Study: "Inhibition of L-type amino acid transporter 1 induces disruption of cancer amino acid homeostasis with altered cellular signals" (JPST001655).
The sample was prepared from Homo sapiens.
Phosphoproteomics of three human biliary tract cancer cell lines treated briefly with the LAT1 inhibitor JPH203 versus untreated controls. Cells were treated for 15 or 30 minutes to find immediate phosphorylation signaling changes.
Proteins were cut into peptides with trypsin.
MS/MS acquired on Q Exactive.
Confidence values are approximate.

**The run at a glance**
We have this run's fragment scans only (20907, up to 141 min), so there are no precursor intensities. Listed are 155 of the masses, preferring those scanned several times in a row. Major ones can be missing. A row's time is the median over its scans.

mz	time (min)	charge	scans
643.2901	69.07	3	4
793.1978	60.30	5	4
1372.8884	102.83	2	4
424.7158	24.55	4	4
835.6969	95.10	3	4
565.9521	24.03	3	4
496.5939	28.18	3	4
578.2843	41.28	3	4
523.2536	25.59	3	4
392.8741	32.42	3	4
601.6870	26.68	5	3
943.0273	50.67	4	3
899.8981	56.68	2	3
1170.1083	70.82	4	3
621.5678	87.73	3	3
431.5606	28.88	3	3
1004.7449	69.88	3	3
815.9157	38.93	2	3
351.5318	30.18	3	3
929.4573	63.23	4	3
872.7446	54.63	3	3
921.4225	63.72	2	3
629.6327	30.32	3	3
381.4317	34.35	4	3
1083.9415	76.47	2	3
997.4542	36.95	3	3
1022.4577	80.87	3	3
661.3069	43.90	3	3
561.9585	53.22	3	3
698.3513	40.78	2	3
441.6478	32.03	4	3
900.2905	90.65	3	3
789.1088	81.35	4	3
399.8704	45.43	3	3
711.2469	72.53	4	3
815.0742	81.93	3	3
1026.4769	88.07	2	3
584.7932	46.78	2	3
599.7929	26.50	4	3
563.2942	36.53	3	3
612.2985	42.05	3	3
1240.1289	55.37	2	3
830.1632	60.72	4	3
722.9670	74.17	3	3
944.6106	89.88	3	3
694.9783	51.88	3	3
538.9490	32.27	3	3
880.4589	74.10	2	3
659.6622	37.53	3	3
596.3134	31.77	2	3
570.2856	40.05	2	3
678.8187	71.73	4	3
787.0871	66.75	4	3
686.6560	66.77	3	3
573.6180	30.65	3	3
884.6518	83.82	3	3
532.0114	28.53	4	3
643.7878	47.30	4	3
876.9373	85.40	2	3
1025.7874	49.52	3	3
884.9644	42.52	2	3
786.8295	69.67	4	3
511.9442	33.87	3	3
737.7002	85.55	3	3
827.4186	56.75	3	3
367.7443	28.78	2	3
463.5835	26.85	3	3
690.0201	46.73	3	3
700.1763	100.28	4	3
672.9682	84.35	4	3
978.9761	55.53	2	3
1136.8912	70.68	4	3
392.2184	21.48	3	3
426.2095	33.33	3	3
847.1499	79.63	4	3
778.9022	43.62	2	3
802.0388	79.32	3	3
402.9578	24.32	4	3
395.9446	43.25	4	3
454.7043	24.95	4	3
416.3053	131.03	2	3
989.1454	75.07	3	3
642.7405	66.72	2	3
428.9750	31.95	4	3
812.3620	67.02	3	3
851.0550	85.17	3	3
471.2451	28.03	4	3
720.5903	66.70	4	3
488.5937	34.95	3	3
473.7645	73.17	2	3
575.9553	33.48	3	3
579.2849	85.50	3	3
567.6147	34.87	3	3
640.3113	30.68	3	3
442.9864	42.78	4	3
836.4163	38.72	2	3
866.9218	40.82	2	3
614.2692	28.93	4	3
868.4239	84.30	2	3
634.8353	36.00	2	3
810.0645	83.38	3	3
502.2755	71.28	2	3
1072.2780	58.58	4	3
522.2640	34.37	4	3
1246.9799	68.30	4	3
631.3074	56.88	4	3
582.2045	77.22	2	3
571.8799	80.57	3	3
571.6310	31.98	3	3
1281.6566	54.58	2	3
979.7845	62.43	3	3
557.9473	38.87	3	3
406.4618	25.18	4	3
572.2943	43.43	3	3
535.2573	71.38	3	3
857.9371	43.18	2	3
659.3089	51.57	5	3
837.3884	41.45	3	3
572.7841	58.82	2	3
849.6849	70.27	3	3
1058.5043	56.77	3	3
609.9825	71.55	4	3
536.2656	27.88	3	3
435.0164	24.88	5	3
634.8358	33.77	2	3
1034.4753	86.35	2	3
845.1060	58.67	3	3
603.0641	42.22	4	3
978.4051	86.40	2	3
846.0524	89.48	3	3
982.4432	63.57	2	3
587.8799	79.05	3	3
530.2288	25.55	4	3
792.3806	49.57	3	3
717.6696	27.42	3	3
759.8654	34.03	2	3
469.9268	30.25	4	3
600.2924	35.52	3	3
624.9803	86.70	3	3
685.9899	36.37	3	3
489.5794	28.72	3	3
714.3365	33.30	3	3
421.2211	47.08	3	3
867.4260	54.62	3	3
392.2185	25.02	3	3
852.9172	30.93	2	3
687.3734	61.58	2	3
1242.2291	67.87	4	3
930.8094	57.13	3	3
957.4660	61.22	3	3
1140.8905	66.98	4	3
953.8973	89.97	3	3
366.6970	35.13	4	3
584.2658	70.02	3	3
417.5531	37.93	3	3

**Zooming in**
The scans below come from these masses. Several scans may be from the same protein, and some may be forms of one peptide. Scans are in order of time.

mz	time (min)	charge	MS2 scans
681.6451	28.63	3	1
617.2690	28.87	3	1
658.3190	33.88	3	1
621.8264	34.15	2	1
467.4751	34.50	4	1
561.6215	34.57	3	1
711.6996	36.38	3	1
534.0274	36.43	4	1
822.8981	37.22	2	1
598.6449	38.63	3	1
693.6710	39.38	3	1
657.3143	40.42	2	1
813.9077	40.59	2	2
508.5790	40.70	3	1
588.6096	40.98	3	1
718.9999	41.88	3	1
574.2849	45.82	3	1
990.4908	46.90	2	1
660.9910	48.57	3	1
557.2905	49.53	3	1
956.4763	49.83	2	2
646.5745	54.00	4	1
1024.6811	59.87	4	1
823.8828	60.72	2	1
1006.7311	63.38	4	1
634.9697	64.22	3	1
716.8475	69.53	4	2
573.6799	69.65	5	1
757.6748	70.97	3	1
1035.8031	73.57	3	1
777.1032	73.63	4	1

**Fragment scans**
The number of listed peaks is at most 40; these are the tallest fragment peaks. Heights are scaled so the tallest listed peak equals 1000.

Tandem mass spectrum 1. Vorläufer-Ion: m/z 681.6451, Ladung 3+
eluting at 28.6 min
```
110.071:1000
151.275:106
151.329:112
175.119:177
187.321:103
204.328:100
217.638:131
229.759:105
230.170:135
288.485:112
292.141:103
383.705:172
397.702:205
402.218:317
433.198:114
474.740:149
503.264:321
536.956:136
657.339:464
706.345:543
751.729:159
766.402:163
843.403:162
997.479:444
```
Fragment annotation:
110.07  imm. H
175.12  y1
230.17  cleaved tag
292.14  internal-PGH
397.70  b6++
402.22  b2
474.74  b8-H3PO4++
503.26  b3
657.34  b5
706.35  y8
843.40  y9
997.48  y11
Proposed peptide: [TMT6plex]-GDTPGHAT[Phospho]PGHGGATSSAR [90%]
Source protein: Splicing factor 3B subunit 1 (SF3B1, O75533)

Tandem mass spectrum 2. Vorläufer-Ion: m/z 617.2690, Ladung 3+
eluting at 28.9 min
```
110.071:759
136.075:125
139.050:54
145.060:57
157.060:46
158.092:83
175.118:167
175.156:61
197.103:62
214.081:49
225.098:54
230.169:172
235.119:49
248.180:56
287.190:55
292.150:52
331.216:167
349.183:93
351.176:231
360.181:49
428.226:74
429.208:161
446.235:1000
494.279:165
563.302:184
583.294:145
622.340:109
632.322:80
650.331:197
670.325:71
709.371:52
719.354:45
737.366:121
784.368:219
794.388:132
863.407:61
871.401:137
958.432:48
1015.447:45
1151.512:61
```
Fragment annotation:
110.07  imm. H
136.08  imm. Y
145.06  internal-SG
158.09  y1-NH3
175.12  y1
197.10  internal-SH-CO
225.10  internal-SH
230.17  cleaved tag
235.12  internal-HP
292.15  y5++
331.22  b1
349.18  y3
428.23  y4-H2O
429.21  y4-NH3
446.24  y4
494.28  b2
563.30  b3-H3PO4
583.29  y5
650.33  b4-H3PO4
670.33  y6
737.37  b5-H3PO4
784.37  y8
794.39  b6-H3PO4
871.40  y9
958.43  y10
1015.45  y11
Proposed peptide: [TMT6plex]-TYS[Phospho]SSGSSGGSHPSSR [70%] or [TMT6plex]-TYSS[Phospho]SGSSGGSHPSSR [15%] or [TMT6plex]-TYSSS[Phospho]GSSGGSHPSSR [15%]
Source protein: Abl interactor 2 (ABI2, Q9NYB9)

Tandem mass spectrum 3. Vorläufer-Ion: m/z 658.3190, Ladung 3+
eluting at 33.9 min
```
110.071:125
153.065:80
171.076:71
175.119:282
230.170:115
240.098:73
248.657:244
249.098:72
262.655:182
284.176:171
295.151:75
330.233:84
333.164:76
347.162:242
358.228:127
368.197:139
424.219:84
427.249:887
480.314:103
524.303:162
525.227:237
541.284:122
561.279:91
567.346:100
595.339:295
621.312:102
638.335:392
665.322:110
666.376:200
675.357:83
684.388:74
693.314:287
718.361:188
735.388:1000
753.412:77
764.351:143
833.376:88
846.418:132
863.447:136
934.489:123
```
Fragment annotation:
110.07  imm. H
175.12  y1
230.17  cleaved tag
295.15  y2-NH3
330.23  a2
358.23  b2
368.20  y6++
424.22  internal-QPPT
427.25  b3-H3PO4
524.30  b4-H3PO4
525.23  b3
541.28  y4
561.28  internal-PPTQH
595.34  b5-H3PO4
621.31  y5-NH3
638.34  y5
665.32  a5
666.38  b6-H3PO4
693.31  b5
718.36  y6-NH3
735.39  y6
753.41  b7-H3PO4
764.35  b6
833.38  b7-H2O
846.42  y7-NH3
863.45  y7
934.49  y8
Proposed peptide: [TMT6plex]-GAS[Phospho]PAASSTAQPPTQHR [99%]
Source protein: Interferon regulatory factor 2-binding protein 1 (IRF2BP1, Q8IU81)

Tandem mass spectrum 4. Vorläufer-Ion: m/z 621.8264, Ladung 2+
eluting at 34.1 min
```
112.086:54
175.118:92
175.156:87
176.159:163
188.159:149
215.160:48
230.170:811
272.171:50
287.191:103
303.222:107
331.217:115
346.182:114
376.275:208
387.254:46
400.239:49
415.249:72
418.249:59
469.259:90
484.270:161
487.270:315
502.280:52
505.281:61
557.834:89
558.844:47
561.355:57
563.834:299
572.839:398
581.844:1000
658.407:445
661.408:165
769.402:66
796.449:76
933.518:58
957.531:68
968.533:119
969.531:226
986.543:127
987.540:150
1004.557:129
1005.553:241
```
Fragment annotation:
230.17  cleaved tag
303.22  a1
331.22  b1
376.28  y1
400.24  b2-H2O
418.25  b2
487.27  b3-H3PO4
561.36  y3
572.84  p-H3PO4++
658.41  y4
769.40  b6-H3PO4
Proposed peptide: [TMT6plex]-TSS[Phospho]PGQK[TMT6plex] [95%]
Source protein: Transcription initiation factor TFIID subunit 3 (TAF3, Q5VWG9)

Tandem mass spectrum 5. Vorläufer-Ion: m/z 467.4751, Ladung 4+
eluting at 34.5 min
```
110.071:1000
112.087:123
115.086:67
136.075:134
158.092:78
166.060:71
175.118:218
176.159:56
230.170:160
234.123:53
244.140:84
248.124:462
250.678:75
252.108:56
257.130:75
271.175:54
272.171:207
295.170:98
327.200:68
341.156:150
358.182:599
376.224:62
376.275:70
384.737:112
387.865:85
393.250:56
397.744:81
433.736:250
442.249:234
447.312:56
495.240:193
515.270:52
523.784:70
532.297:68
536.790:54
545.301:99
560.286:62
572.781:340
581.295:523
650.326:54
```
Fragment annotation:
110.07  imm. H
112.09  imm. R-NH3
136.08  imm. Y
158.09  y1-NH3
175.12  y1
230.17  cleaved tag
244.14  y2-H3PO4
248.12  y4-H3PO4++
252.11  internal-HN
295.17  b5+++
358.18  y3-H3PO4
376.22  b4-NH3++
384.74  b4++
387.87  b7+++
433.74  b5-NH3++
442.25  b5++
495.24  y4-H3PO4
515.27  b6-NH3++
523.78  b6++
572.78  b7-NH3++
581.30  b7++
Proposed peptide: [TMT6plex]-RRPEDYDIHNS[Phospho]R [95%]
Source protein: YTH domain-containing protein 1 (YTHDC1, Q96MU7)

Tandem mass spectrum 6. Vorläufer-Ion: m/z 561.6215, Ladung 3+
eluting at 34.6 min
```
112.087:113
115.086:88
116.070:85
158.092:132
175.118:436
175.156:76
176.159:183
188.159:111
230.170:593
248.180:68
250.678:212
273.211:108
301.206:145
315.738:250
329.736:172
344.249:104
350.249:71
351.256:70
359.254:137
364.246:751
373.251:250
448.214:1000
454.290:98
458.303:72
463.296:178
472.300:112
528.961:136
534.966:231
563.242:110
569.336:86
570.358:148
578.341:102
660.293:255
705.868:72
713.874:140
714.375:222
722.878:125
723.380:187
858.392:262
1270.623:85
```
Fragment annotation:
112.09  imm. R-NH3
158.09  y1-NH3
175.12  y1
230.17  cleaved tag
273.21  a1
301.21  b1
329.74  b2++
364.25  b3-H3PO4++
448.21  y4
463.30  b5-H3PO4++
528.96  p-H3PO4+++
563.24  y5
569.34  b7-H3PO4++
660.29  y6
858.39  y8
Proposed peptide: [TMT6plex]-AK[TMT6plex]S[Phospho]PTPDGSER [95%]
Source protein: YTH domain-containing protein 1 (YTHDC1, Q96MU7)

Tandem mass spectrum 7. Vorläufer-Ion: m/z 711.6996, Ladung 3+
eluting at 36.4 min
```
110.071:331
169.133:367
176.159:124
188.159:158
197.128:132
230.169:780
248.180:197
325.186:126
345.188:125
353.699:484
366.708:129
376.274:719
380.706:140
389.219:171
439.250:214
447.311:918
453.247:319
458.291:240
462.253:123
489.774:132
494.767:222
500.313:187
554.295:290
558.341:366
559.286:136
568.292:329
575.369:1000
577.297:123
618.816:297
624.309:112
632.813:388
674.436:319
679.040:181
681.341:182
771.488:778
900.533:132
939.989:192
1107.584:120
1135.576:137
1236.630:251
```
Fragment annotation:
110.07  imm. H
169.13  internal-PV-CO
197.13  internal-PV
230.17  cleaved tag
325.19  internal-PVQ
353.70  b4-H3PO4++
376.27  y1
389.22  b5-H3PO4++
447.31  y2
453.25  b6-H3PO4++
500.31  b2
558.34  y3-NH3
568.29  b8-H3PO4++
575.37  y3
632.81  b9-H3PO4++
674.44  y4
679.04  p-H3PO4+++
681.34  b10-H3PO4++
771.49  y5
900.53  y6
1135.58  b8-H3PO4
Proposed peptide: [TMT6plex]-NRHS[Phospho]AQTEEPVQAK[TMT6plex] [99%]
Source protein: Pericentriolar material 1 protein (PCM1, Q15154)

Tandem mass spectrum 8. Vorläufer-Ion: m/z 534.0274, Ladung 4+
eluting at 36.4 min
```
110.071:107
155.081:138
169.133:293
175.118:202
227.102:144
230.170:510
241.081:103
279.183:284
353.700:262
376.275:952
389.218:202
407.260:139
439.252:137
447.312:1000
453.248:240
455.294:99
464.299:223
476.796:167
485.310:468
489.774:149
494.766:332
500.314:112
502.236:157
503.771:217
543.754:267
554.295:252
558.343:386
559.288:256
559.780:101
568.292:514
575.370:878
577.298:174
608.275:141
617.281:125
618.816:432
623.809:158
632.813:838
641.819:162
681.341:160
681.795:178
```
Same neutral mass as scan 7, in a different charge state and at about the same time. Shared peaks include scan 7's b2, y1, y2 and y3.
Fragment annotation:
110.07  imm. H
227.10  internal-EP
230.17  cleaved tag
353.70  b4-H3PO4++
376.28  y1
389.22  b5-H3PO4++
447.31  y2
453.25  b6-H3PO4++
500.31  b2
502.24  b6++
503.77  b7-H3PO4++
543.75  b7-H2O++
558.34  y3-NH3
568.29  b8-H3PO4++
575.37  y3
608.28  b8-H2O++
617.28  b8++
632.81  b9-H3PO4++
681.34  b10-H3PO4++
Proposed peptide: [TMT6plex]-NRHS[Phospho]AQTEEPVQAK[TMT6plex] [99%]
Source protein: Pericentriolar material 1 protein (PCM1, Q15154)

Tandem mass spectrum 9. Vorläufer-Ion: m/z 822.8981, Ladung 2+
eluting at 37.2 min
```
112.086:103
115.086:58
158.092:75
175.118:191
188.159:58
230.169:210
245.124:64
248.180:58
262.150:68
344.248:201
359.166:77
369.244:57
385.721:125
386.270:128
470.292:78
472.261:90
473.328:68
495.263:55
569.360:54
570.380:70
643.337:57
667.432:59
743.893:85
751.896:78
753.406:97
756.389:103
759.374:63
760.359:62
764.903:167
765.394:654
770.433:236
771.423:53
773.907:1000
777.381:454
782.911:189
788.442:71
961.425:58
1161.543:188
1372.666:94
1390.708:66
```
Fragment annotation:
112.09  imm. R-NH3
158.09  y1-NH3
175.12  y1
230.17  cleaved tag
245.12  y2-NH3
262.15  y2
359.17  y3-NH3
386.27  b1
470.29  b2-NH3
569.36  b3-NH3
643.34  b10-H3PO4++
759.37  y7-H2O
760.36  y7-NH3
770.43  b5-H3PO4
773.91  p-H3PO4++
777.38  y7
961.43  y9-H3PO4
1161.54  y11-H3PO4
Proposed peptide: [TMT6plex]-RTVS[Phospho]DNSLSNSR [85%]
Source protein: Formin-binding protein 1 (FNBP1, Q96RU3)

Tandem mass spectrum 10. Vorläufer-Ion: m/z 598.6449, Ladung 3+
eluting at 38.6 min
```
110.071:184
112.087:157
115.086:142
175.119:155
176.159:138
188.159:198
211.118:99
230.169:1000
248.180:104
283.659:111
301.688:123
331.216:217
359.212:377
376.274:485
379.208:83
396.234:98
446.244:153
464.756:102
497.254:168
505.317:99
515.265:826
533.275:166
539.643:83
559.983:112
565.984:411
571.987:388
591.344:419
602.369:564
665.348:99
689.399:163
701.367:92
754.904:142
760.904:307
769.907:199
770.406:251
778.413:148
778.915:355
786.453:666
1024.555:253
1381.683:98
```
Fragment annotation:
112.09  imm. R-NH3
230.17  cleaved tag
301.69  y3++
331.22  a1
359.21  b1
376.27  y1
396.23  internal-PAAR
446.24  b2
505.32  y2
515.27  b3-H3PO4
565.98  p-H3PO4+++
591.34  y9++
602.37  y3
689.40  y4
786.45  y5
Proposed peptide: [TMT6plex]-ESS[Phospho]PAARPSPEK[TMT6plex] [90%] or [TMT6plex]-ESSPAARPS[Phospho]PEK[TMT6plex] [5%]
Source protein: Centrosomal protein of 170 kDa protein B (CEP170B, Q9Y4F5)

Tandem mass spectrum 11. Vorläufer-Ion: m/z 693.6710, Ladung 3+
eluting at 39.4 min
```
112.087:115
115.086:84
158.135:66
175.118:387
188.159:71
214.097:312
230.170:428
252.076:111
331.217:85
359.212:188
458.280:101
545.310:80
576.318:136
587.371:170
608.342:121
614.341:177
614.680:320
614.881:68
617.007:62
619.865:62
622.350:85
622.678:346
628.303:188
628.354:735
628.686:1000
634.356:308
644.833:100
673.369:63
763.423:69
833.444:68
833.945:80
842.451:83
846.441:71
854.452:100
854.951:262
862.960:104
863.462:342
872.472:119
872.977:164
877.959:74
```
Fragment annotation:
112.09  imm. R-NH3
175.12  y1
230.17  cleaved tag
331.22  a1
359.21  b1
458.28  b2
545.31  b3
628.30  y6-H3PO4
673.37  b4
Proposed peptide: [TMT6plex]-EVSQS[Phospho]RK[TMT6plex]PS[Phospho]ASER [55%] or [TMT6plex]-EVSQS[Phospho]RK[TMT6plex]PSAS[Phospho]ER [30%]
Source protein: Pericentriolar material 1 protein (PCM1, Q15154)

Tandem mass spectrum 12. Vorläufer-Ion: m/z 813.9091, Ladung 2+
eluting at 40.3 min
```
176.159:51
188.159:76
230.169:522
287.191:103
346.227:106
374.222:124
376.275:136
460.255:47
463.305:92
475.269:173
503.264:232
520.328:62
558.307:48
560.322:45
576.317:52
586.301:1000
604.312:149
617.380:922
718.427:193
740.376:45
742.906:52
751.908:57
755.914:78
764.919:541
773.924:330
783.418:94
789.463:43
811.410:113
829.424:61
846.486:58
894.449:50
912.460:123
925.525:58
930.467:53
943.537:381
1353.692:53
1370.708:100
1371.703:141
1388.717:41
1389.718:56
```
Fragment annotation:
230.17  cleaved tag
287.19  b1
346.23  a2
374.22  b2
376.28  y1
463.31  y2
475.27  a3
503.26  b3
520.33  y3
586.30  b4-H3PO4
617.38  y4
718.43  y5
740.38  b6-H3PO4
764.92  p-H3PO4++
789.46  y6
811.41  b7-H3PO4
846.49  y7
912.46  b8-H3PO4
925.53  y8-H2O
943.54  y8
Proposed peptide: [TMT6plex]-GSET[Phospho]PGATPGSK[TMT6plex] [99%]
Source protein: Splicing factor 3B subunit 1 (SF3B1, O75533)

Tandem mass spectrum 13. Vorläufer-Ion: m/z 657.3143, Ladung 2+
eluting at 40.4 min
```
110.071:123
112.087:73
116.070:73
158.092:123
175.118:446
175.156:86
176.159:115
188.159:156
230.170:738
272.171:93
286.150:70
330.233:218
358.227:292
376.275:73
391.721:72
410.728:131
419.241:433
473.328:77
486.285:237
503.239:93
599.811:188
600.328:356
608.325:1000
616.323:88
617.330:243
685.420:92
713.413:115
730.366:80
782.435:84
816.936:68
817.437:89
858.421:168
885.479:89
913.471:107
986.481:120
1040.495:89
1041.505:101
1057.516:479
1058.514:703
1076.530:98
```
Fragment annotation:
112.09  imm. R-NH3
158.09  y1-NH3
175.12  y1
230.17  cleaved tag
286.15  y2-NH3
330.23  a1
358.23  b1
486.29  b2
503.24  y4-H3PO4
600.33  b3
608.33  p-H3PO4++
616.32  y5-H3PO4
685.42  a4
713.41  b4
730.37  y6-H3PO4
782.44  b5-H3PO4
858.42  y7-H3PO4
913.47  b6-H3PO4
Proposed peptide: [TMT6plex]-QQNIS[Phospho]MQR [99%]
Source protein: Pericentriolar material 1 protein (PCM1, Q15154)

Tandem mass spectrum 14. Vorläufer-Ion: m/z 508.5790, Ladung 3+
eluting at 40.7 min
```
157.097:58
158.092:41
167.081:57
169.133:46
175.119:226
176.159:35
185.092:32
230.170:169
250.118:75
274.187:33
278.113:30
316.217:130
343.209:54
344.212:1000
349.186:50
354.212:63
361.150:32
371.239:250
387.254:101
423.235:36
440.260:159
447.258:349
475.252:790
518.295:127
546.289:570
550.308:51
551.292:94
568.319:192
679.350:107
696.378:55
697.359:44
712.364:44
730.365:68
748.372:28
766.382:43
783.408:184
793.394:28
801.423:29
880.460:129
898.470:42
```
Fragment annotation:
157.10  internal-PS-CO
158.09  y1-NH3
167.08  internal-PS-H2O
175.12  y1
185.09  internal-PS
230.17  cleaved tag
274.19  y2
316.22  a1
344.21  b1
354.21  y3-NH3
371.24  y3
440.26  y4-H3PO4
447.26  a2
475.25  b2
518.30  a3
546.29  b3
568.32  y5-H3PO4
696.38  y6-H3PO4
712.36  b5-H2O
783.41  y7-H3PO4
880.46  y8-H3PO4
Proposed peptide: [TMT6plex]-NMAPSQQS[Phospho]PVR [98%]
Source protein: Abl interactor 2 (ABI2, Q9NYB9)

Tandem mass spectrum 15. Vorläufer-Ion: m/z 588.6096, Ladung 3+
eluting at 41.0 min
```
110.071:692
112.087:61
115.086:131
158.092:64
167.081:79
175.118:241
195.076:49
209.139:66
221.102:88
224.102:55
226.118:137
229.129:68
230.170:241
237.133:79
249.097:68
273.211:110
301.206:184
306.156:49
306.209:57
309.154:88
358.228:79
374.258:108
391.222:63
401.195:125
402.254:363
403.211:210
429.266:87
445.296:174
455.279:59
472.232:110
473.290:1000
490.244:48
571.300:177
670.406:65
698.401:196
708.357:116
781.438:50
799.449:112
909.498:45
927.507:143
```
Fragment annotation:
112.09  imm. R-NH3
158.09  y1-NH3
175.12  y1
230.17  cleaved tag
358.23  b1
429.27  b2
670.41  b5
Proposed peptide: [TMT6plex]-QAALGTS[Phospho]WT[Phospho]QRR [15%] or [TMT6plex]-GAEY[Phospho]VSAREWMR [10%] or [TMT6plex]-QAALGT[Phospho]SWT[Phospho]QRR [10%] or [TMT6plex]-QAALGT[Phospho]S[Phospho]WTQRR [10%]
Source protein: Uncharacterized protein EXOC3-AS1 (EXOC3-AS1, Q8N2X6), if the peptide is right

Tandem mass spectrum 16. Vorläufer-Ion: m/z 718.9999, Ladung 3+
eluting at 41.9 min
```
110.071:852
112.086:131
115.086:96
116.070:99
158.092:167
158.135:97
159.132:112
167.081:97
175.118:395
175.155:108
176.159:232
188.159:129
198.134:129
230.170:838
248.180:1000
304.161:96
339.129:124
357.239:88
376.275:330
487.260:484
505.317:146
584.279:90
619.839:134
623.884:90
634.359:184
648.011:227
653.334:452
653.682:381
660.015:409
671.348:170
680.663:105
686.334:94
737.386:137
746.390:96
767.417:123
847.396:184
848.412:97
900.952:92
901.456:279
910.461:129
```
Fragment annotation: none made
Proposed peptide: unknown

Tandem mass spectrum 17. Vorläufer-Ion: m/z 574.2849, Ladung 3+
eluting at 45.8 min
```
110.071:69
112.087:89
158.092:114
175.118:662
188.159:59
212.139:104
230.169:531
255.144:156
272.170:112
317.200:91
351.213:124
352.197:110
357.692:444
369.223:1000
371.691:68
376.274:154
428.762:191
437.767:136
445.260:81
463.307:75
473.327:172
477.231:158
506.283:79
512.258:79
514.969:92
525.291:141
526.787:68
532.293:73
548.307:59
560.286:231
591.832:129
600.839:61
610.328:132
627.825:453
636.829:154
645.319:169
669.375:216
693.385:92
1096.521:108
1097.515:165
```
Fragment annotation:
112.09  imm. R-NH3
158.09  y1-NH3
175.12  y1
230.17  cleaved tag
255.14  y2-NH3
272.17  y2
317.20  b1
351.21  y3-H2O
352.20  y3-NH3
369.22  y3
477.23  b2
506.28  b7-H3PO4++
548.31  a3
610.33  internal-PLRQD
627.83  b9-H3PO4++
645.32  b4-H3PO4
Proposed peptide: [TMT6plex]-SC[Carbamidomethyl]VS[Phospho]PLRQDPPR [99%]
Source protein: cGMP-inhibited 3',5'-cyclic phosphodiesterase 3B (PDE3B, Q13370)

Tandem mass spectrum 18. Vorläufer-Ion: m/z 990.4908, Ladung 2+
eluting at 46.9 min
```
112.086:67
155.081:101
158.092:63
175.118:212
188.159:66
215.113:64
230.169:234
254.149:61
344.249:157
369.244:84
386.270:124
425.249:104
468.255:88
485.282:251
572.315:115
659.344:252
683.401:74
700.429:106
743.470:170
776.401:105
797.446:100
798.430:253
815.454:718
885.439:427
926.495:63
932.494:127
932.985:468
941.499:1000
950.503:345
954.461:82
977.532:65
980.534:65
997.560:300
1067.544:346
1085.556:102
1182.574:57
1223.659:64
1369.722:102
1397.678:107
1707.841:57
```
Fragment annotation:
112.09  imm. R-NH3
155.08  internal-PG
158.09  y1-NH3
175.12  y1
215.11  y2-NH3
230.17  cleaved tag
254.15  internal-PGV
386.27  b1
468.26  y5-NH3
485.28  y5
572.32  y6
659.34  y7
683.40  b4-NH3
700.43  b4
776.40  b13-H3PO4++
797.45  b5-H2O
798.43  b5-NH3
815.45  b5
885.44  y9
941.50  p-H3PO4++
954.46  y10-H3PO4
997.56  b7-H3PO4
1067.54  y11-H3PO4
1182.57  y12-H3PO4
1223.66  b9-H3PO4
Proposed peptide: [TMT6plex]-RVTNDIS[Phospho]PESSPGVGR [99%]
Source protein: Pericentriolar material 1 protein (PCM1, Q15154)

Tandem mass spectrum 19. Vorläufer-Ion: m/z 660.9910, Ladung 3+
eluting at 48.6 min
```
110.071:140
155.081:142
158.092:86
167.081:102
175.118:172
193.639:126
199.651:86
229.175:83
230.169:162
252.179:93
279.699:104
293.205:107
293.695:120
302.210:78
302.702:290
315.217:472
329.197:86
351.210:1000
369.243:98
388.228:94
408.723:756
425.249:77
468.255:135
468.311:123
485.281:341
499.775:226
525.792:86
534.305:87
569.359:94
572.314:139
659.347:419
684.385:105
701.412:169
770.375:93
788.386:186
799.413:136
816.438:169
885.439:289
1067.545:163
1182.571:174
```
Fragment annotation:
158.09  y1-NH3
175.12  y1
193.64  b1++
230.17  cleaved tag
293.70  b3++
388.23  y4
468.26  y5-NH3
468.31  b2-NH3
485.28  y5
569.36  b3-NH3
572.31  y6
659.35  y7
770.38  y8-H2O
788.39  y8
885.44  y9
1067.55  y11-H3PO4
1182.57  y12-H3PO4
Proposed peptide: [TMT6plex]-RVTNDIS[Phospho]PESSPGVGR at M+1 [98%]
Source protein: Pericentriolar material 1 protein (PCM1, Q15154)

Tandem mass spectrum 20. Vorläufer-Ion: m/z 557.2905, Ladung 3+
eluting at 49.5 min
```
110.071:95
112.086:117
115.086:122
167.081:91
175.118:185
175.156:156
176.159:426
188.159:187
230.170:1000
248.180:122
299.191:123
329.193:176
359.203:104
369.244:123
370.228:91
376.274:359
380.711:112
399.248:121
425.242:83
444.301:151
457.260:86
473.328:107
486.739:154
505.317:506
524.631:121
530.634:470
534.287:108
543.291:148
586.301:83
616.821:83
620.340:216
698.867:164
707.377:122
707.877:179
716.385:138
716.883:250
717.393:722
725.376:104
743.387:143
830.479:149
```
Fragment annotation:
112.09  imm. R-NH3
230.17  cleaved tag
359.20  y4++
370.23  b2-H3PO4
376.27  y1
457.26  b3-H3PO4
505.32  y2
524.63  p-H3PO4+++
534.29  b8-H3PO4++
586.30  b4-H3PO4
620.34  y3
717.39  y4
830.48  y5
Proposed peptide: [TMT6plex]-S[Phospho]ASERLPDEK[TMT6plex] [95%] or [TMT6plex]-SAS[Phospho]ERLPDEK[TMT6plex] [5%]
Source protein: Pericentriolar material 1 protein (PCM1, Q15154)

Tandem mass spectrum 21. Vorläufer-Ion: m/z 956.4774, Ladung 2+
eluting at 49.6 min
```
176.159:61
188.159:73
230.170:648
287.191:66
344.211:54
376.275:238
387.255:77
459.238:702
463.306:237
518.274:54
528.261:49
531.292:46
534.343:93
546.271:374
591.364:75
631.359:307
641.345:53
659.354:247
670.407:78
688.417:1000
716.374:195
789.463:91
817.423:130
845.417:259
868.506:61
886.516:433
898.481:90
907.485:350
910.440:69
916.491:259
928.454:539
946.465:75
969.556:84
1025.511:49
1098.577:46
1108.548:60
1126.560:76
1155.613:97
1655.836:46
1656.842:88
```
Fragment annotation:
230.17  cleaved tag
287.19  b1
344.21  b2
376.28  y1
459.24  b3
463.31  y2
518.27  a4
528.26  b4-H2O
534.34  y3
546.27  b4
591.36  y4
631.36  a5
641.35  b5-H2O
659.35  b5
670.41  y5-H2O
688.42  y5
716.37  b6
789.46  y6
817.42  a7
845.42  b7
868.51  y7-H2O
886.52  y7
907.49  p-H3PO4++
928.45  b8-H3PO4
969.56  y8-H3PO4
1025.51  b9-H3PO4
1126.56  b10-H3PO4
1155.61  y10-H3PO4
Proposed peptide: [TMT6plex]-GGDSIGET[Phospho]PTPGASK[TMT6plex] [98%]
Source protein: Splicing factor 3B subunit 1 (SF3B1, O75533)

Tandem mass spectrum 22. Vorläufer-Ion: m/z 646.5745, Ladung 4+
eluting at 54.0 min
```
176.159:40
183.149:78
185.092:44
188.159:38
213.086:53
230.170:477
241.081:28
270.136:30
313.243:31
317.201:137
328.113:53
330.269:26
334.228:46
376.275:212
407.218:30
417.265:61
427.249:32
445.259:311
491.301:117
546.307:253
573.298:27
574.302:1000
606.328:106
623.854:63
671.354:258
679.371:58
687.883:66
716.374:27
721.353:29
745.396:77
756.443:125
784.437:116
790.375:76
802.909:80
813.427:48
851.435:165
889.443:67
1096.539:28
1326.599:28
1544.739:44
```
Fragment annotation:
185.09  internal-PD-CO
213.09  internal-PD
230.17  cleaved tag
317.20  b1
328.11  internal-PDD
376.28  y1
417.27  a2
427.25  b2-H2O
445.26  b2
491.30  y2
546.31  a3
574.30  b3
606.33  y3
623.85  y7-H3PO4++
671.35  b4
687.88  y8-H3PO4++
716.37  internal-DDQK[TMT6plex]
721.35  y4
745.40  y9-H3PO4++
756.44  a5
784.44  b5
790.38  y5-H3PO4
802.91  y10-H3PO4++
813.43  internal-PDDQK[TMT6plex]
851.44  y11-H3PO4++
889.44  y6-H3PO4
Proposed peptide: [TMT6plex]-SQEPIPDDQK[TMT6plex]VS[Phospho]DDDK[TMT6plex] [99%]
Source protein: Protein LYRIC (MTDH, Q86UE4)

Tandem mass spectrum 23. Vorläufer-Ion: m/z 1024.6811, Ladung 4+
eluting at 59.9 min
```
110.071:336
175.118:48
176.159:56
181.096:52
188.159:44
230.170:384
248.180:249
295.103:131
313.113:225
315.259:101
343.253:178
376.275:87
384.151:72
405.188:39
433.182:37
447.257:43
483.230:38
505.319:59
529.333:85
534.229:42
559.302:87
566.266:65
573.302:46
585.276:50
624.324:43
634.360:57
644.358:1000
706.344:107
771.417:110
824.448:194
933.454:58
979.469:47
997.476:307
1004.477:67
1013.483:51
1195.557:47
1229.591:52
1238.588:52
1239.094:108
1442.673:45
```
Fragment annotation:
110.07  imm. H
175.12  y1
230.17  cleaved tag
315.26  a1
343.25  b1
483.23  internal-PGRGD
529.33  b2
573.30  b8-H3PO4++
644.36  b3
706.34  y8
824.45  b5-H3PO4
979.47  y11-H2O
997.48  y11
1013.48  y22-H3PO4++
1442.67  y16-H3PO4
Proposed peptide: [TMT6plex]-IWDPT[Phospho]PSHT[Phospho]PAGAAT[Phospho]PGRGDTPGHAT[Phospho]PGHGGATSSAR [35%] or [TMT6plex]-IWDPT[Phospho]PSHT[Phospho]PAGAATPGRGDT[Phospho]PGHAT[Phospho]PGHGGATSSAR [10%] or [TMT6plex]-IWDPT[Phospho]PSHTPAGAAT[Phospho]PGRGDT[Phospho]PGHAT[Phospho]PGHGGATSSAR [10%] or [TMT6plex]-IWDPT[Phospho]PS[Phospho]HTPAGAAT[Phospho]PGRGDTPGHAT[Phospho]PGHGGATSSAR [10%]
Source protein: Splicing factor 3B subunit 1 (SF3B1, O75533), if the peptide is right

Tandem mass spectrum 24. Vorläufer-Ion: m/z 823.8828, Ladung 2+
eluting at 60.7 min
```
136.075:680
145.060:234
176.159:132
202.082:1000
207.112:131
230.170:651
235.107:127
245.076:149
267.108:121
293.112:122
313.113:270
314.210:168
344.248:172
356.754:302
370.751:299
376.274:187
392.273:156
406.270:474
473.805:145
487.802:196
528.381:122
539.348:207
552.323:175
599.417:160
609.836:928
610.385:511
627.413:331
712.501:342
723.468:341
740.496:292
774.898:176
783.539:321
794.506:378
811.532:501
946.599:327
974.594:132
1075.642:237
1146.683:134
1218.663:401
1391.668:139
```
Fragment annotation:
136.08  imm. Y
145.06  y2-H3PO4
202.08  y3-H3PO4
207.11  internal-AY-CO
230.17  cleaved tag
235.11  internal-AY
245.08  internal-ED
293.11  internal-YE
406.27  b6++
487.80  b7++
528.38  a3
539.35  b3-NH3
552.32  b8++
599.42  a4
609.84  b9++
610.39  b4-NH3
627.41  b4
712.50  a5
723.47  b5-NH3
740.50  b5
774.90  p-H3PO4++
783.54  a6
794.51  b6-NH3
811.53  b6
946.60  a7
974.59  b7
1218.66  b9
Proposed peptide: [TMT6plex]-RGIAIAYEDEGS[Phospho]G [99%]
Source protein: 2-(3-amino-3-carboxypropyl)histidine synthase subunit 2 (DPH2, Q9BQC3)

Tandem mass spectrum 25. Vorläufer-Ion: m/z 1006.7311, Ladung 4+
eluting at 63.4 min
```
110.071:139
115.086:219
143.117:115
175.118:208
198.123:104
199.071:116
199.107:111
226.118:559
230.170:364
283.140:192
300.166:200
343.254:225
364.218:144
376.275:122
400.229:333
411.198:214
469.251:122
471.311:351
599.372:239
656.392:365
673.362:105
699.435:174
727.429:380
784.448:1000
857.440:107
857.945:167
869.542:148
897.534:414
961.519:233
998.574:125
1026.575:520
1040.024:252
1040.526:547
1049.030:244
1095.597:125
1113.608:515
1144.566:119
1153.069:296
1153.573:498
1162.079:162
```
Fragment annotation:
110.07  imm. H
175.12  y1
198.12  internal-PQ-CO
226.12  internal-PQ
230.17  cleaved tag
283.14  internal-PQG
343.25  b1
400.23  y3
411.20  internal-PQGQ
469.25  y4-H3PO4
471.31  b2
599.37  b3
656.39  b4
699.44  a5
727.43  b5
784.45  b6
857.44  y14-H3PO4++
857.95  y14-H3PO4++ isotope
869.54  a7
897.53  b7
961.52  y8-H3PO4
1026.58  b8
1095.60  b9-H2O
1113.61  b9
Proposed peptide: [TMT6plex]-LQQGAGLESPQGQPEPGAAS[Phospho]PQRQQDLHLES[Phospho]PQR [50%] or [TMT6plex]-LQQGAGLES[Phospho]PQGQPEPGAASPQRQQDLHLES[Phospho]PQR [40%]
Source protein: Coiled-coil domain-containing protein 86 (CCDC86, Q9H6F5)

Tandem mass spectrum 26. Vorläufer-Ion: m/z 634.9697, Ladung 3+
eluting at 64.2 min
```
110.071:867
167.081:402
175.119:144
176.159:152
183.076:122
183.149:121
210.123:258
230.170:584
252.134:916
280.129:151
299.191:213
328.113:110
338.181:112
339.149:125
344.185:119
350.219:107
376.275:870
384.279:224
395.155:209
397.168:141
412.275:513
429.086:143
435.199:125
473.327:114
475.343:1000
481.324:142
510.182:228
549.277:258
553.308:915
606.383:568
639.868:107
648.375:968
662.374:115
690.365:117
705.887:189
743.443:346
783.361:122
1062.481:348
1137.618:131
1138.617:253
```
Fragment annotation:
110.07  imm. H
183.08  b2-H3PO4
230.17  cleaved tag
280.13  b3-H3PO4
328.11  internal-PDD
376.28  y1
395.16  b4-H3PO4
475.34  y2
510.18  b5-H3PO4
553.31  internal-PLRAD
606.38  y3
648.38  y9++
690.37  internal-PLRADH
705.89  y10++
743.44  y4
1062.48  b10-H3PO4
Proposed peptide: [Acetyl]-AS[Phospho]PDDPLRADHMVK[TMT6plex] [99%]
Source protein: Isoform B of Ectodysplasin-A receptor-associated adapter protein (EDARADD, Q8WWZ3-2)

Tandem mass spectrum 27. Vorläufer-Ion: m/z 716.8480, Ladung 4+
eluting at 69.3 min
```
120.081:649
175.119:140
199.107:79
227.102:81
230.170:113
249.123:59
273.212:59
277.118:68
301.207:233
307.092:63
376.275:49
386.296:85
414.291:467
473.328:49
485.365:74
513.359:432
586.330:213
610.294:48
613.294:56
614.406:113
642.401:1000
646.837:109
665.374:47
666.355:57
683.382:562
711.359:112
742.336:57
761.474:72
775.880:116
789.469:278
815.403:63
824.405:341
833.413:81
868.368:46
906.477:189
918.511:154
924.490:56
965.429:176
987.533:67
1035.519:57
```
Fragment annotation:
120.08  imm. F
175.12  y1
199.11  internal-PE-CO
227.10  internal-PE
230.17  cleaved tag
249.12  internal-EF-CO
273.21  a1
277.12  internal-EF
301.21  b1
386.30  a2
414.29  b2
485.37  a3
513.36  b3
586.33  y5
613.29  internal-PEETR
614.41  a4
642.40  b4
646.84  y12-H3PO4++
665.37  y6-H2O
666.36  y6-NH3
683.38  y6
711.36  y13-H3PO4++
742.34  internal-PEETRE
761.47  a5
775.88  y14-H3PO4++
789.47  b5
824.41  y15-H3PO4++
906.48  y9-H3PO4
918.51  b6
987.53  b7-H2O
1035.52  y10-H3PO4
Proposed peptide: [TMT6plex]-ALVEFESNPEETREPGS[Phospho]PPSVQR [95%] or [TMT6plex]-ALVEFESNPEET[Phospho]REPGSPPSVQR [5%]
Source protein: Coiled-coil domain-containing protein 86 (CCDC86, Q9H6F5)

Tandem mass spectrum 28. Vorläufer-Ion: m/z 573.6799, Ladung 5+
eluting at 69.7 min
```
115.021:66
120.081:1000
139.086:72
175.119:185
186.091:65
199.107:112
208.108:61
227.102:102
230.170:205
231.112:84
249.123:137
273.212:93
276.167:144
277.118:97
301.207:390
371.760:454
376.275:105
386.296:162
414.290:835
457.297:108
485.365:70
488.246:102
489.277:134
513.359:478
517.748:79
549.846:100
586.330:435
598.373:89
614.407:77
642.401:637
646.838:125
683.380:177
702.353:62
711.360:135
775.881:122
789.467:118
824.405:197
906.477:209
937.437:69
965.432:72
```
Same neutral mass as scan 27, in a different charge state and at about the same time. The peaks in common include scan 27's b1, b2, b3, b4, b5, y1, y5 and y6.
Fragment annotation:
120.08  imm. F
175.12  y1
199.11  internal-PE-CO
227.10  internal-PE
230.17  cleaved tag
249.12  internal-EF-CO
273.21  a1
277.12  internal-EF
301.21  b1
386.30  a2
414.29  b2
485.37  a3
489.28  y4
513.36  b3
586.33  y5
614.41  a4
642.40  b4
646.84  y12-H3PO4++
683.38  y6
711.36  y13-H3PO4++
775.88  y14-H3PO4++
789.47  b5
824.41  y15-H3PO4++
906.48  y9-H3PO4
Proposed peptide: [TMT6plex]-ALVEFESNPEETREPGS[Phospho]PPSVQR [98%]
Source protein: Coiled-coil domain-containing protein 86 (CCDC86, Q9H6F5)

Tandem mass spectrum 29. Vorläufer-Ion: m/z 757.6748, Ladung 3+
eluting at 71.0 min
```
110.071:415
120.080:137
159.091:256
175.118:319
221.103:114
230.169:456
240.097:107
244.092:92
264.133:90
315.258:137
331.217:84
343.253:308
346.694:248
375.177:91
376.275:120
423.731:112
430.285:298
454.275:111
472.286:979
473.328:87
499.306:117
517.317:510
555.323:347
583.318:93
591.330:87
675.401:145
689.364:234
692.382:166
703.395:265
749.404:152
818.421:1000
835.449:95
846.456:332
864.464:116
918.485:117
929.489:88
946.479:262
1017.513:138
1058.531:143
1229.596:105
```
Fragment annotation:
110.07  imm. H
159.09  imm. W
175.12  y1
230.17  cleaved tag
244.09  internal-DQ
315.26  a1
343.25  b1
346.69  y6-H3PO4++
423.73  y8-H3PO4++
430.29  b2
454.28  y4-H2O
472.29  y4
499.31  b3-H2O
517.32  b3
555.32  y5-H3PO4
675.40  a4
692.38  y6-H3PO4
703.40  b4
749.40  y7-H3PO4
818.42  b5
846.46  y8-H3PO4
918.49  a6
946.48  b6
1017.51  b7
1229.60  b9-H3PO4
Proposed peptide: [TMT6plex]-LSSWDQAET[Phospho]PGHT[Phospho]PSLR [98%]
Source protein: Splicing factor 3B subunit 1 (SF3B1, O75533)

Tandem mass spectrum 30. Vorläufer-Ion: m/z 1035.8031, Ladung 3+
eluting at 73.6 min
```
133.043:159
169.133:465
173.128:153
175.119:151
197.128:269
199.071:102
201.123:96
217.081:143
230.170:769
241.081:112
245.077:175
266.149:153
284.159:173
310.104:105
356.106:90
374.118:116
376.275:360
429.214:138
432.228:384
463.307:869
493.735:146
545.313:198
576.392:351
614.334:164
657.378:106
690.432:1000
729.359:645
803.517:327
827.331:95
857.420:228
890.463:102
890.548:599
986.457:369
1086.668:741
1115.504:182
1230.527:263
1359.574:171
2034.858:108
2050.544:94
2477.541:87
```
Fragment annotation:
133.04  imm. C(cam)
169.13  internal-PV-CO
173.13  internal-SI-CO
197.13  internal-PV
199.07  internal-ES-H2O
201.12  internal-SI
217.08  internal-ES
230.17  cleaved tag
245.08  internal-ED
266.15  internal-PVS-H2O
284.16  internal-PVS
356.11  internal-EED-H2O
374.12  internal-EED
376.28  y1
432.23  b2
463.31  y2
545.31  b3
576.39  y3
614.33  b4-H3PO4
690.43  y4
729.36  b5-H3PO4
803.52  y5
827.33  b5
857.42  b6-H3PO4
890.55  y6
986.46  b7-H3PO4
1086.67  y8
1115.50  b8-H3PO4
1230.53  b9-H3PO4
1359.57  b10-H3PO4
Proposed peptide: [TMT6plex]-SDIS[Phospho]DQEEDEESEGC[Carbamidomethyl]PVSINLSK[TMT6plex] [99%]
Source protein: Pericentriolar material 1 protein (PCM1, Q15154)

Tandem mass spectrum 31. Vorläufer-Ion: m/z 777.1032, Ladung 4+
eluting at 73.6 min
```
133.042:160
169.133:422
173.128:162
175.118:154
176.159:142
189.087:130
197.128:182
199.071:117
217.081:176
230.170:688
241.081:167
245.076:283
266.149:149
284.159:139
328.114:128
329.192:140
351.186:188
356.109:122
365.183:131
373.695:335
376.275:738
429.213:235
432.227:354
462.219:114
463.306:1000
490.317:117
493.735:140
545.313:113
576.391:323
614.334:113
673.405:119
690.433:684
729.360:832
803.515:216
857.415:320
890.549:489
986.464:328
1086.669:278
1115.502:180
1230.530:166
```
Same neutral mass as scan 30, at another charge and at about the same time. The peaks in common include that scan's b3, y1, y2, y3, y4, y5, y6 and y8.
Fragment annotation:
133.04  imm. C(cam)
169.13  internal-PV-CO
189.09  internal-ES-CO
197.13  internal-PV
199.07  internal-ES-H2O
217.08  internal-ES
230.17  cleaved tag
245.08  internal-ED
266.15  internal-PVS-H2O
284.16  internal-PVS
376.28  y1
432.23  b2
463.31  y2
545.31  b3
576.39  y3
614.33  b4-H3PO4
673.41  y4-NH3
690.43  y4
729.36  b5-H3PO4
803.52  y5
857.42  b6-H3PO4
890.55  y6
986.46  b7-H3PO4
1086.67  y8
1115.50  b8-H3PO4
1230.53  b9-H3PO4
Proposed peptide: [TMT6plex]-SDIS[Phospho]DQEEDEESEGC[Carbamidomethyl]PVSINLSK[TMT6plex] [99%]
Source protein: Pericentriolar material 1 protein (PCM1, Q15154)

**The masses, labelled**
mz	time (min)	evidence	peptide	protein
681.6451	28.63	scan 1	[TMT6plex]-GDTPGHAT[Phospho]PGHGGATSSAR	SF3B1
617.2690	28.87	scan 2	[TMT6plex]-TYS[Phospho]SSGSSGGSHPSSR (site uncertain)	ABI2
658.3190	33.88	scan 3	[TMT6plex]-GAS[Phospho]PAASSTAQPPTQHR	IRF2BP1
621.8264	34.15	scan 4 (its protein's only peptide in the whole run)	[TMT6plex]-TSS[Phospho]PGQK[TMT6plex]	TAF3 (rests on one peptide)
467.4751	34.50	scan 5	[TMT6plex]-RRPEDYDIHNS[Phospho]R	YTHDC1
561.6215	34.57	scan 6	[TMT6plex]-AK[TMT6plex]S[Phospho]PTPDGSER	YTHDC1
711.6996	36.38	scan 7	[TMT6plex]-NRHS[Phospho]AQTEEPVQAK[TMT6plex]	PCM1
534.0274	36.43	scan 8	[TMT6plex]-NRHS[Phospho]AQTEEPVQAK[TMT6plex]	PCM1
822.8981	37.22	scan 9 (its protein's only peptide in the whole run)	[TMT6plex]-RTVS[Phospho]DNSLSNSR	FNBP1 (rests on one peptide)
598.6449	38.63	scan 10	[TMT6plex]-ESS[Phospho]PAARPSPEK[TMT6plex] (site uncertain)	CEP170B
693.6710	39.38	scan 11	[TMT6plex]-EVSQS[Phospho]RK[TMT6plex]PS[Phospho]ASER (site uncertain)	PCM1
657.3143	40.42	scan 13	[TMT6plex]-QQNIS[Phospho]MQR	PCM1
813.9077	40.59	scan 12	[TMT6plex]-GSET[Phospho]PGATPGSK[TMT6plex]	SF3B1
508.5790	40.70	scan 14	[TMT6plex]-NMAPSQQS[Phospho]PVR	ABI2
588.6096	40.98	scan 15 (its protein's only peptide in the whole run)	[TMT6plex]-QAALGTS[Phospho]WT[Phospho]QRR (only a guess)	EXOC3-AS1, if the peptide is right (rests on one peptide)
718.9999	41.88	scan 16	no label	-
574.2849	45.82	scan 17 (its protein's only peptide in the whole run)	[TMT6plex]-SC[Carbamidomethyl]VS[Phospho]PLRQDPPR	PDE3B (rests on one peptide)
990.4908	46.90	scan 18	[TMT6plex]-RVTNDIS[Phospho]PESSPGVGR	PCM1
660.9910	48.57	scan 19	[TMT6plex]-RVTNDIS[Phospho]PESSPGVGR at M+1	PCM1
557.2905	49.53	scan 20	[TMT6plex]-S[Phospho]ASERLPDEK[TMT6plex] (site uncertain)	PCM1
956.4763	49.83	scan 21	[TMT6plex]-GGDSIGET[Phospho]PTPGASK[TMT6plex]	SF3B1
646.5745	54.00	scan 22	[TMT6plex]-SQEPIPDDQK[TMT6plex]VS[Phospho]DDDK[TMT6plex]	MTDH
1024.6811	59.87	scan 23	[TMT6plex]-IWDPT[Phospho]PSHT[Phospho]PAGAAT[Phospho]PGRGDTPGHAT[Phospho]PGHGGATSSAR (only a guess)	SF3B1, if the peptide is right
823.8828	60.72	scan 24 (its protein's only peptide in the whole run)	[TMT6plex]-RGIAIAYEDEGS[Phospho]G	DPH2 (rests on one peptide)
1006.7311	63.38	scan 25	[TMT6plex]-LQQGAGLESPQGQPEPGAAS[Phospho]PQRQQDLHLES[Phospho]PQR (site uncertain)	CCDC86
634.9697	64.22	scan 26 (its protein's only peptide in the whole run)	[Acetyl]-AS[Phospho]PDDPLRADHMVK[TMT6plex]	EDARADD (rests on one peptide)
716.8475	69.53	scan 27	[TMT6plex]-ALVEFESNPEETREPGS[Phospho]PPSVQR (site uncertain)	CCDC86
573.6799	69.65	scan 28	[TMT6plex]-ALVEFESNPEETREPGS[Phospho]PPSVQR	CCDC86
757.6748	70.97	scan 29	[TMT6plex]-LSSWDQAET[Phospho]PGHT[Phospho]PSLR	SF3B1
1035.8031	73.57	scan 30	[TMT6plex]-SDIS[Phospho]DQEEDEESEGC[Carbamidomethyl]PVSINLSK[TMT6plex]	PCM1
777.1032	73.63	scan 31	[TMT6plex]-SDIS[Phospho]DQEEDEESEGC[Carbamidomethyl]PVSINLSK[TMT6plex]	PCM1

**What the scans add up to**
- Scans 1, 12, 21 and 29: 4 peptides of Splicing factor 3B subunit 1 (SF3B1, O75533). These scans cover residues 215-231, 241-252, 271-289 and 319-333 of its 1304 residues. Scan 23 may belong here too.
- Scans 2 and 14: 2 peptides of Abl interactor 2 (ABI2, Q9NYB9). These scans cover residues 220-230 and 240-255 of its 513 residues.
- Scans 5 and 6: 2 peptides of YTH domain-containing protein 1 (YTHDC1, Q96MU7). These scans cover residues 144-154 and 535-546 of its 727 residues.
- Scans 7, 8, 11, 13, 18, 19, 20, 30 and 31: 6 peptides of Pericentriolar material 1 protein (PCM1, Q15154). These scans cover residues 59-74, 376-393, 973-980, 1332-1345 and 1765-1787 of its 2024 residues.
- Scans 25, 27 and 28: 2 peptides of Coiled-coil domain-containing protein 86 (CCDC86, Q9H6F5). These scans cover residues 31-53 and 72-105 of its 360 residues.